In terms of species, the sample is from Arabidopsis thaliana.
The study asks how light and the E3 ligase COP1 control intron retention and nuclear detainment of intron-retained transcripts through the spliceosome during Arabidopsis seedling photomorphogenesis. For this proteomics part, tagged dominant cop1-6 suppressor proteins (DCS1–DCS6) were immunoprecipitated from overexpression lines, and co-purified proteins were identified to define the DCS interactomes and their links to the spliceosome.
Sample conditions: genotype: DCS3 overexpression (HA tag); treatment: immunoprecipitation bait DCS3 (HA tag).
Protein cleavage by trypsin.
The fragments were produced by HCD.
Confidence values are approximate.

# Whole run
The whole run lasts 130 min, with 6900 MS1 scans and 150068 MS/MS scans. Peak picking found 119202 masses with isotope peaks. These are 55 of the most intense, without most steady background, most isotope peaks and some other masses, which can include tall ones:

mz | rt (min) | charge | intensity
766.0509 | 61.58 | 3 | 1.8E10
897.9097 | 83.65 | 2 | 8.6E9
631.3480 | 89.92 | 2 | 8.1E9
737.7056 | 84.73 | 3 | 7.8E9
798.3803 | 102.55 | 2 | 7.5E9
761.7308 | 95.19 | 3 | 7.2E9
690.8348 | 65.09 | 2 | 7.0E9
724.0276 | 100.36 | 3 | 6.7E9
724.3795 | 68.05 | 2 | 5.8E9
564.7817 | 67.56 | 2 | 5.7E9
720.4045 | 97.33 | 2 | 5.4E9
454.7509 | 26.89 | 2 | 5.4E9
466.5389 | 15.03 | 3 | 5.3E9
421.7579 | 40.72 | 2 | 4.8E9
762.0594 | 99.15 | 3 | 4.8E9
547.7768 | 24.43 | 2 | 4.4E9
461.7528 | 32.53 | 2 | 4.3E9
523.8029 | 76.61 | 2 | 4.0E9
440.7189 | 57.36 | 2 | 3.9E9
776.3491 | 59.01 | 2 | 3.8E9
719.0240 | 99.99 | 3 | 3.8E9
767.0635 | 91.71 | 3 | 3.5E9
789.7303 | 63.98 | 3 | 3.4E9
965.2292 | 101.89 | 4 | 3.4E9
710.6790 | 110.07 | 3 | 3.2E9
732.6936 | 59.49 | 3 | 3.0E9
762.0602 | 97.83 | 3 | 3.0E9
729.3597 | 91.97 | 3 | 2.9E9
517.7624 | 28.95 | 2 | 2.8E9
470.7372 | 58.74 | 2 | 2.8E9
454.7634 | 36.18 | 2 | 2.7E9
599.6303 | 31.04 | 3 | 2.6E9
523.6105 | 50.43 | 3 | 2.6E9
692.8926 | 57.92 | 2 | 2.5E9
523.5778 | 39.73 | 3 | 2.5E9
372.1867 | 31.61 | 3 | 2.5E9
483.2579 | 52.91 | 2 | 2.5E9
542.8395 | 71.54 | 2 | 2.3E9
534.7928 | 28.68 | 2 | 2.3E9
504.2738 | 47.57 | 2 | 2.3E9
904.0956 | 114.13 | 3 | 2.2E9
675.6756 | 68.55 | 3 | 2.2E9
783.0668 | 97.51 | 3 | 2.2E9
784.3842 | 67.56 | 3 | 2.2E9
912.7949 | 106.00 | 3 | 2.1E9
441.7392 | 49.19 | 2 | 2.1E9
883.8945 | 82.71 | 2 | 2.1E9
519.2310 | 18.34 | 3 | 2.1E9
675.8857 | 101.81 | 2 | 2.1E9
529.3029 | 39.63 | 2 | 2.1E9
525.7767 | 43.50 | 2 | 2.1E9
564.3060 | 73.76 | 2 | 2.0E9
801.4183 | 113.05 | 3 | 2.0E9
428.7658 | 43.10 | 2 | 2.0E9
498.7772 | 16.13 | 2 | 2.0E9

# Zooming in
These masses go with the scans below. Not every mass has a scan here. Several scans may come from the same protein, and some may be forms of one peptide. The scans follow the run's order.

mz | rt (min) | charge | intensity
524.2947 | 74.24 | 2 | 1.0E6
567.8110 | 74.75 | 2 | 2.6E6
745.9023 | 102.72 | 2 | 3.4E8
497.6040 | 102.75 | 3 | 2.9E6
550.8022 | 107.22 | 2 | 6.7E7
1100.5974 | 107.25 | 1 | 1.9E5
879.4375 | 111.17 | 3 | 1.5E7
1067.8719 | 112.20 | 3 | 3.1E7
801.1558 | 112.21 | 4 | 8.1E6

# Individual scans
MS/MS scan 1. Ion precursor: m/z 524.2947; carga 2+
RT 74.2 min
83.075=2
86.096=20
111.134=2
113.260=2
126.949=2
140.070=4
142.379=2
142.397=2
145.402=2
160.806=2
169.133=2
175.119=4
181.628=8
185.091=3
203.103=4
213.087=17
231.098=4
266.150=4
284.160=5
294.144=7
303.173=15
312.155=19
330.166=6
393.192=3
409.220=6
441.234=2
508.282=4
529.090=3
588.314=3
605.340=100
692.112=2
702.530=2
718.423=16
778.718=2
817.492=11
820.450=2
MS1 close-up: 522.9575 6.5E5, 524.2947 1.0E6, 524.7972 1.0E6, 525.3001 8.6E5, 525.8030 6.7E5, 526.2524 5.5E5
Likeliest peptide: ETVLPVSFR
Match confidence: high
From: DExH-box ATP-dependent RNA helicase DExH12 (BRR2A, Q9SYP1)
What each peak is:
ion	m/z
y1	175.119
y3	409.220
y4	508.282
y5	605.340
y5²⁺	303.173
y6	718.423
y7	817.492
b2	231.098
b3	330.166
y5-NH3	588.314
b2-H2O	213.087
b3-H2O	312.155
a2	203.103
int(PVS-H2O)	266.150
int(PVS)	284.160
L/I immonium	86.096

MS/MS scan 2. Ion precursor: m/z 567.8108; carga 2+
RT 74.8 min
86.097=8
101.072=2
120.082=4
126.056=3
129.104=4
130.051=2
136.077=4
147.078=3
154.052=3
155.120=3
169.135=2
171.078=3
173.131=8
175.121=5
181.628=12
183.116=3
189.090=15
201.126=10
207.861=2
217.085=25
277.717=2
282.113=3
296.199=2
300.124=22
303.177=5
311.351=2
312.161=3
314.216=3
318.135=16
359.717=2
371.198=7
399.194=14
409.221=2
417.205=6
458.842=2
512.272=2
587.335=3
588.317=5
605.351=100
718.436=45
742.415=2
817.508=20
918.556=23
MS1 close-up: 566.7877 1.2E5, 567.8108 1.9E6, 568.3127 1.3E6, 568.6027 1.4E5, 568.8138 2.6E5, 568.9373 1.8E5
Compared with scan 1, this peptide measures about 87.03 Da heavier. Recurring here: scan 1's y1, y5, y5²⁺, y6 and y7. Shifted by that mass: that scan's b2 to 318.135 (b3 here), b3 to 417.205 (b4 here).
Likeliest peptide: SETVLPVSFR
Match confidence: high
From: DExH-box ATP-dependent RNA helicase DExH12 (BRR2A, Q9SYP1)
What each peak is:
ion	m/z
y1	175.121
y5	605.351
y5²⁺	303.177
y6	718.436
y6²⁺	359.717
y7	817.508
y8	918.556
b2	217.085
b3	318.135
b4	417.205
y5-H2O	587.335
y5-NH3	588.317
b3-H2O	300.124
b4-H2O	399.194
a2	189.090
int(TV-CO)	173.131
int(TV-H2O)	183.116
int(TV)	201.126
L/I immonium	86.097
F immonium	120.082

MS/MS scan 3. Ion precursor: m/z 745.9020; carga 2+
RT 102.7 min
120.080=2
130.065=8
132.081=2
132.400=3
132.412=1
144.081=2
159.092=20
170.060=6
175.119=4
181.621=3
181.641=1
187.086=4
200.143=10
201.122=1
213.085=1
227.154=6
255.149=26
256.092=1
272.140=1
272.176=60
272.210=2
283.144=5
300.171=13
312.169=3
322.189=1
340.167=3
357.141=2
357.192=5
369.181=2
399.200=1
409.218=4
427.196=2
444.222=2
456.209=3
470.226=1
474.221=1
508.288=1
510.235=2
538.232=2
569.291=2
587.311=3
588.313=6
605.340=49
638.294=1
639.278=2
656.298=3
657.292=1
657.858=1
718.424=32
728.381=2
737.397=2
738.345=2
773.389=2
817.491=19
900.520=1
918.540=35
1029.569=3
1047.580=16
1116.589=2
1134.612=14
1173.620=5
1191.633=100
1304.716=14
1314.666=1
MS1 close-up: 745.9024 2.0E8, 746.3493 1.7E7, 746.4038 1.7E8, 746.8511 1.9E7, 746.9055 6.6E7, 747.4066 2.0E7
Relative to scan 2, the neutral mass is about 356.18 Da heavier. Recurring here: scan 2's y1, y5, y6, y7 and y8. Moved by the same mass: that scan's b4 to 773.389 (b7 here).
Likeliest peptide: WLGSETVLPVSFR
Match confidence: high
From: DExH-box ATP-dependent RNA helicase DExH12 (BRR2A, Q9SYP1)
What each peak is:
ion	m/z
y1	175.119
y2	322.189
y3	409.218
y4	508.288
y5	605.340
y6	718.424
y7	817.491
y8	918.540
y9	1047.580
y10	1134.612
y11	1191.633
y12	1304.716
b2	300.171
b3	357.192
b4	444.222
b7	773.389
y5-NH3	588.313
y8-H2O	900.520
y9-H2O	1029.569
y11-H2O	1173.620
y11-H2O²⁺	587.311
b6-H2O	656.298
a2	272.176
parent-NH3²⁺	737.397
int(TV)	201.122
F immonium	120.080
W immonium	159.092

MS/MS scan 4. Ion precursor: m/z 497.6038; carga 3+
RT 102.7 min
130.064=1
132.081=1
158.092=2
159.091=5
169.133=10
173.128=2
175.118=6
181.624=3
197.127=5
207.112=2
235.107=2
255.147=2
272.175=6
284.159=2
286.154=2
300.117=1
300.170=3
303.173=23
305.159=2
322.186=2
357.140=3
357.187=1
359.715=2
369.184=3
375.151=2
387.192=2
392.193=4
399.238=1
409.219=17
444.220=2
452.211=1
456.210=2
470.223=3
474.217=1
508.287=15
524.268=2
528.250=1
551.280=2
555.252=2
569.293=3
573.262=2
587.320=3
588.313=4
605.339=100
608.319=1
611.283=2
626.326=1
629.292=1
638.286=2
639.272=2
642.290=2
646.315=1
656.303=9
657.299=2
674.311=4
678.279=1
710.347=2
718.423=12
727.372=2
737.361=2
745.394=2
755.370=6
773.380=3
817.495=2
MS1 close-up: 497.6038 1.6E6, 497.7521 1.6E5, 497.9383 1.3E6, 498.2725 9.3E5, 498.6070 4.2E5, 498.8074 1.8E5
The same neutral mass as scan 3, in a different charge state and at about the same time. Recurring here: scan 3's b7, y1, y2, y3, y4, y5, y6 and y7.
Likeliest peptide: WLGSETVLPVSFR
Match confidence: high
From: DExH-box ATP-dependent RNA helicase DExH12 (BRR2A, Q9SYP1)
What each peak is:
ion	m/z
y1	175.118
y2	322.186
y3	409.219
y4	508.287
y5	605.339
y5²⁺	303.173
y6	718.423
y6²⁺	359.715
y7	817.495
b2	300.170
b3	357.187
b4	444.220
b5	573.262
b6	674.311
b7	773.380
y1-NH3	158.092
y2-NH3	305.159
y3-NH3	392.193
y5-NH3	588.313
b5-H2O	555.252
b6-H2O	656.303
b7-H2O	755.370
a2	272.175
a6	646.315
int(PV-CO)	169.133
int(PV)	197.127
int(SF-CO)	207.112
int(SF)	235.107
int(PVS)	284.159
int(GSET)	375.151
W immonium	159.091

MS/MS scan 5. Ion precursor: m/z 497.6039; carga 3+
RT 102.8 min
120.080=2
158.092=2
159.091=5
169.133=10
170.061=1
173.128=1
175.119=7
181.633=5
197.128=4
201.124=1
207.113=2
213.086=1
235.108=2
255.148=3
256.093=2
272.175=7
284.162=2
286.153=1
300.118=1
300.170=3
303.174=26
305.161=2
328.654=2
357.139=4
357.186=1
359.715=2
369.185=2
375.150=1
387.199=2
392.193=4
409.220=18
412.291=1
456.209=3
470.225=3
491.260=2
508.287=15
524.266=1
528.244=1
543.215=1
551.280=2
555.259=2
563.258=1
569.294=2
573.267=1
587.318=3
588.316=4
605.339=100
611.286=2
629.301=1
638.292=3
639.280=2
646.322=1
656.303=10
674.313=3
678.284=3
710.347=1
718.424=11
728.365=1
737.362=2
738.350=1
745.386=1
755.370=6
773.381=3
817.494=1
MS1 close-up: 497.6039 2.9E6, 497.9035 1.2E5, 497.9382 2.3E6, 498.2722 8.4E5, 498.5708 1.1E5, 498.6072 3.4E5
The same precursor as scan 4 and at about the same time. The peaks in common include scan 4's y1, y3, y4, y5, y5²⁺, y6, y6²⁺ and y7.
Likeliest peptide: WLGSETVLPVSFR
Match confidence: high
From: DExH-box ATP-dependent RNA helicase DExH12 (BRR2A, Q9SYP1)
What each peak is:
ion	m/z
y1	175.119
y3	409.220
y4	508.287
y5	605.339
y5²⁺	303.174
y6	718.424
y6²⁺	359.715
y7	817.494
b2	300.170
b5	573.267
b6	674.313
b7	773.381
y1-NH3	158.092
y2-NH3	305.161
y3-NH3	392.193
y4-NH3	491.260
y5-NH3	588.316
b5-H2O	555.259
b6-H2O	656.303
b7-H2O	755.370
a2	272.175
a6	646.322
a7	745.386
int(PV-CO)	169.133
int(TV-CO)	173.128
int(PV)	197.128
int(TV)	201.124
int(SF-CO)	207.113
int(SF)	235.108
int(PVS)	284.162
int(GSET)	375.150
F immonium	120.080
W immonium	159.091

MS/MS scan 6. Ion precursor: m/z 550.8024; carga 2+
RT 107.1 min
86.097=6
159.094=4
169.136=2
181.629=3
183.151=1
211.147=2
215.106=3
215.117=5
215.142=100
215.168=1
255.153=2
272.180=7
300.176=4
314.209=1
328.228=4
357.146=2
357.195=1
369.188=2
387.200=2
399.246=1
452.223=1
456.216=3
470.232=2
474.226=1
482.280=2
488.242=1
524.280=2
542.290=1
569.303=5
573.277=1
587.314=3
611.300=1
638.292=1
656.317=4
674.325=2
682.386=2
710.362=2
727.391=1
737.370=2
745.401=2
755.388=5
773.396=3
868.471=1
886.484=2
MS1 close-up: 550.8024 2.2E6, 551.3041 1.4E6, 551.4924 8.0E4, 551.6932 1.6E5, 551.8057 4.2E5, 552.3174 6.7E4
Relative to scan 3, this peptide measures about 390.20 Da lighter. The peaks in common include that scan's b2, b3 and b7. Shifted by that mass: scan 3's y5 to 215.142 (y2 here), y6 to 328.228 (y3 here).
Likeliest peptide: WLGSETVLPV
Match confidence: high
From: DExH-box ATP-dependent RNA helicase DExH12 (BRR2A, Q9SYP1)
What each peak is:
ion	m/z
y2	215.142
y3	328.228
b2	300.176
b3	357.195
b5	573.277
b6	674.325
b7	773.396
b8	886.484
b6-H2O	656.317
b7-H2O	755.388
b8-H2O	868.471
a2	272.180
a7	745.401
int(LP-CO)	183.151
int(LP)	211.147
L/I immonium	86.097
W immonium	159.094

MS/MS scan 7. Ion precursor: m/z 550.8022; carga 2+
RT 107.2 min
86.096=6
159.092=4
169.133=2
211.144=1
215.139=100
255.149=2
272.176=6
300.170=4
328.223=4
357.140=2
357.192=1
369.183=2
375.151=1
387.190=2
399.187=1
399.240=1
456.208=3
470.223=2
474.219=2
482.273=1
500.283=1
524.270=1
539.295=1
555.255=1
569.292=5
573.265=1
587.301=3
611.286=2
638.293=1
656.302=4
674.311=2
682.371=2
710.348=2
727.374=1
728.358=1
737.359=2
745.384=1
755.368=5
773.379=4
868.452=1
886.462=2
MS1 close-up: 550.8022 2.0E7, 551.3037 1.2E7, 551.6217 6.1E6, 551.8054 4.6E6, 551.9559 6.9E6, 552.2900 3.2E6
The same precursor as scan 6 and at about the same time. Recurring here: that scan's b2, b3, b5, b6, b7, y2 and y3.
Likeliest peptide: WLGSETVLPV
Match confidence: high
From: DExH-box ATP-dependent RNA helicase DExH12 (BRR2A, Q9SYP1)
What each peak is:
ion	m/z
y2	215.139
y3	328.223
b2	300.170
b3	357.192
b5	573.265
b6	674.311
b7	773.379
b8	886.462
b5-H2O	555.255
b6-H2O	656.302
b7-H2O	755.368
b8-H2O	868.452
a2	272.176
a7	745.384
int(LP)	211.144
int(GSET)	375.151
L/I immonium	86.096
W immonium	159.092

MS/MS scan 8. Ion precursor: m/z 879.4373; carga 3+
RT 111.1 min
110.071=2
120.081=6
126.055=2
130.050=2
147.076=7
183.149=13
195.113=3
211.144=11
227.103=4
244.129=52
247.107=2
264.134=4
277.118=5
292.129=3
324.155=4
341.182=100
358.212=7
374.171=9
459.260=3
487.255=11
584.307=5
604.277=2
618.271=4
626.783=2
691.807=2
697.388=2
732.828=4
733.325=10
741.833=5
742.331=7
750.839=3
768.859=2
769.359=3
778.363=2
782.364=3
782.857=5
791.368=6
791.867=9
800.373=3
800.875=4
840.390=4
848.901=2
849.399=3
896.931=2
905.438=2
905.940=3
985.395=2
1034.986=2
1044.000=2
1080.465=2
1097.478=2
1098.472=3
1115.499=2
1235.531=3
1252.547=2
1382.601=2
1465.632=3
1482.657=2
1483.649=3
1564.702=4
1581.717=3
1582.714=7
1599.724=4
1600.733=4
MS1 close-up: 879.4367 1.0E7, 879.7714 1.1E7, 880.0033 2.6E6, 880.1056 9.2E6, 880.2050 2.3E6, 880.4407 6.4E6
Likeliest peptide: QYIDEDHTLHFTVPIFEPLPPQ
Match confidence: fairly high
From: DExH-box ATP-dependent RNA helicase DExH12 (BRR2A, Q9SYP1)
What each peak is:
ion	m/z
y1	147.076
y2	244.129
y3	341.182
b2	292.129
b9	1115.499
b10	1252.547
b10²⁺	626.783
b12²⁺	750.839
b13²⁺	800.373
b14²⁺	848.901
b15²⁺	905.438
y1-NH3	130.050
y2-NH3	227.103
y3-NH3	324.155
b8-NH3	985.395
b9-H2O	1097.478
b9-NH3	1098.472
b10-NH3	1235.531
b10-NH3²⁺	618.271
b11-NH3	1382.601
b11-NH3²⁺	691.807
b12-H2O	1482.657
b12-NH3	1483.649
b12-H2O²⁺	741.833
b12-NH3²⁺	742.331
b13-H2O	1581.717
b13-NH3	1582.714
b13-H2O²⁺	791.368
b13-NH3²⁺	791.867
b14-NH3²⁺	840.390
b15-NH3²⁺	896.931
b17-NH3²⁺	1034.986
a2	264.134
int(PI-CO)	183.149
int(PP)	195.113
int(PI)	211.144
int(FE)	277.118
int(PIF)	358.212
int(FEP)	374.171
int(PIFE)	487.255
int(PIFEP)	584.307
int(PIFEPL)	697.388
H immonium	110.071
F immonium	120.081
b13²⁺ 13C	800.875
b14²⁺ 13C	849.399
b15²⁺ 13C	905.940

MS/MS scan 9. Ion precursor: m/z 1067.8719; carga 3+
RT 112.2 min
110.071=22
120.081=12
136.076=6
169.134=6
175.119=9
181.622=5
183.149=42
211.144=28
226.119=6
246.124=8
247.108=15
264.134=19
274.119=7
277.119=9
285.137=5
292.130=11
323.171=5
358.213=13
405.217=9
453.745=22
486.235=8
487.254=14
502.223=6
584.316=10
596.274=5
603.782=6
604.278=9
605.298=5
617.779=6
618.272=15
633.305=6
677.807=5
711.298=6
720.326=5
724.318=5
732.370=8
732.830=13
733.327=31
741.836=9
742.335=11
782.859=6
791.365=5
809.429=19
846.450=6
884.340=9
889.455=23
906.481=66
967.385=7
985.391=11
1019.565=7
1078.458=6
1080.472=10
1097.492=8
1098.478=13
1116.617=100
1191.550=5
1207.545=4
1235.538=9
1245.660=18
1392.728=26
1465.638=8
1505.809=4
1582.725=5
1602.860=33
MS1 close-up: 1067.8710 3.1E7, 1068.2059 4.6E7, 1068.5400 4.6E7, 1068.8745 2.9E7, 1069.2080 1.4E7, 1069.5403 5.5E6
Compared with scan 8, the neutral mass is about 565.30 Da heavier. The peaks in common include scan 8's b2. Moved by the same mass: scan 8's y2 to 809.429 (y6 here), y3 to 906.481 (y7 here).
Likeliest peptide: QYIDEDHTLHFTVPIFEPLPPQYFVR
Match confidence: fairly high
From: DExH-box ATP-dependent RNA helicase DExH12 (BRR2A, Q9SYP1)
What each peak is:
ion	m/z
y1	175.119
y4	584.316
y6	809.429
y7	906.481
y7²⁺	453.745
y8	1019.565
y9	1116.617
y10	1245.660
y11	1392.728
y12	1505.809
y13	1602.860
b2	292.130
b3	405.217
y7-NH3	889.455
b2-H2O	274.119
b4-H2O	502.223
b7-NH3	884.340
b8-NH3	985.391
b9-H2O	1097.492
b9-NH3	1098.478
b10-NH3	1235.538
b10-H2O²⁺	617.779
b10-NH3²⁺	618.272
b12-H2O²⁺	741.836
b12-NH3²⁺	742.335
b13-NH3	1582.725
b13-H2O²⁺	791.365
a2	264.134
int(PI-CO)	183.149
int(PI)	211.144
int(PQ)	226.119
int(FE)	277.119
int(HF)	285.137
int(PPQ)	323.171
int(PIF)	358.213
int(PPQY)	486.235
int(PIFE)	487.254
int(PPQYF)	633.305
int(PPQYFV)	732.370
H immonium	110.071
F immonium	120.081
Y immonium	136.076

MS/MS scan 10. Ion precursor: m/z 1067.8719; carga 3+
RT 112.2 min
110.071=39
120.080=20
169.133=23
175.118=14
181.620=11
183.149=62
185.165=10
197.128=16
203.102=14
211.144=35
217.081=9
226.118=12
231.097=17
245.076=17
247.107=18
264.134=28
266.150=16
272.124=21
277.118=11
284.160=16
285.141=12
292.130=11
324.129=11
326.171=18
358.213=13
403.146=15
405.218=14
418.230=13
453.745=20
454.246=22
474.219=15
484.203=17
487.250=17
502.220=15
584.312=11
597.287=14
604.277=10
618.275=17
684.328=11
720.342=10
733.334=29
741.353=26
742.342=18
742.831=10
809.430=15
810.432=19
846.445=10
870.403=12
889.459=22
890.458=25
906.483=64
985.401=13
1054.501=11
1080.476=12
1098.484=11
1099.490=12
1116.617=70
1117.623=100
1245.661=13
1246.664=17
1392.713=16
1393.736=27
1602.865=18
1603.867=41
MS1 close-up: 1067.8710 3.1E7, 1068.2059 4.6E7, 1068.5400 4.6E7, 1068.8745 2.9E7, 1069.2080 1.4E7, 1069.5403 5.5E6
Same precursor as scan 9 and at about the same time. Recurring here: scan 9's y1, y4, y6, y7, y7²⁺, y9, y10 and y13.
Likeliest peptide: QYIDEDHTLHFTVPIFEPLPPQYFVR
Match confidence: fairly high
From: DExH-box ATP-dependent RNA helicase DExH12 (BRR2A, Q9SYP1)
What each peak is:
ion	m/z
y1	175.118
y4	584.312
y6	809.430
y7	906.483
y7²⁺	453.745
y9	1116.617
y10	1245.661
y13	1602.865
b2	292.130
y7-NH3	889.459
b10-NH3²⁺	618.275
a2	264.134
int(PIF)	358.213
int(PIFE)	487.250
H immonium	110.071
F immonium	120.080
y7²⁺ 13C	454.246
y7-NH3 13C	890.458
y10 13C	1246.664

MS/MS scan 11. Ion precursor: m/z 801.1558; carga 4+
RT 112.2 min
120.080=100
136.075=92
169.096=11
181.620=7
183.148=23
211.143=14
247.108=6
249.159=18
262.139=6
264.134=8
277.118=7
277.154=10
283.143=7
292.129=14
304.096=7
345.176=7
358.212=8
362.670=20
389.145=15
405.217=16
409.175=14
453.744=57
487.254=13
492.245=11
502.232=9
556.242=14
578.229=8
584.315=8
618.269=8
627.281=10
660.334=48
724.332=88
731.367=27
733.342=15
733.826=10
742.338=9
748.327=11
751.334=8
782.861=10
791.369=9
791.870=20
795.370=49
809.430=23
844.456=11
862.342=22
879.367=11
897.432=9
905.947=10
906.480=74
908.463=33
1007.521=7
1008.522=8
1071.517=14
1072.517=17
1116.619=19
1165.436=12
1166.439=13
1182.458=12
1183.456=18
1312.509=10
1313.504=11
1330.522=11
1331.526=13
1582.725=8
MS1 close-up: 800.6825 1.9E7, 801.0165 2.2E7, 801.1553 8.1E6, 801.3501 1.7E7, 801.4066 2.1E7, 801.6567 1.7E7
The same neutral mass as scan 9, at another charge and at about the same time. Recurring here: that scan's b2, b3, y4, y6, y7, y7²⁺ and y9.
Likeliest peptide: QYIDEDHTLHFTVPIFEPLPPQYFVR
Match confidence: low
From: DExH-box ATP-dependent RNA helicase DExH12 (BRR2A, Q9SYP1), if the peptide is right
What each peak is:
ion	m/z
y4	584.315
y6	809.430
y7	906.480
y7²⁺	453.744
y9	1116.619
b2	292.129
b3	405.217
b4-H2O	502.232
b10-NH3²⁺	618.269
b13-NH3	1582.725
b13-H2O²⁺	791.369
a2	264.134
int(PIF)	358.212
int(PIFE)	487.254
F immonium	120.080
Y immonium	136.075
Further peaks fit a co-eluting peptide: QYNLDNMMDGFYIAPAFM[Oxidation]DK, 3+, precursor 800.68. Ions: y2 262.139, y3 409.175, y4 556.242, y5 627.281, y6 724.332, b6 748.327, y7 795.370, b7 879.367, y9 1071.517, b10 1182.458

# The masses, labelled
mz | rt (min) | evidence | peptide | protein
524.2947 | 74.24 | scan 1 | ETVLPVSFR | BRR2A
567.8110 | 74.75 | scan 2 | SETVLPVSFR | BRR2A
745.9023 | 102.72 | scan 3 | WLGSETVLPVSFR | BRR2A
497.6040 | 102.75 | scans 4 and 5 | WLGSETVLPVSFR | BRR2A
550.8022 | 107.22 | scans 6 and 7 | WLGSETVLPV | BRR2A
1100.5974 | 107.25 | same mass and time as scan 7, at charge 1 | WLGSETVLPV | BRR2A
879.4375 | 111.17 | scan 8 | QYIDEDHTLHFTVPIFEPLPPQ | BRR2A
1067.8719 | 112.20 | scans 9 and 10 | QYIDEDHTLHFTVPIFEPLPPQYFVR | BRR2A
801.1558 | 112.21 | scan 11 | QYIDEDHTLHFTVPIFEPLPPQYFVR (uncertain) | BRR2A, if the peptide is right

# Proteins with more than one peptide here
- Scans 1, 2, 3, 4, 5, 6, 7, 8, 9 and 10: 6 peptides of DExH-box ATP-dependent RNA helicase DExH12 (BRR2A, Q9SYP1). These scans cover residues 1268-1293 and 1299-1311 of its 2171 residues. Scan 11 may belong here too.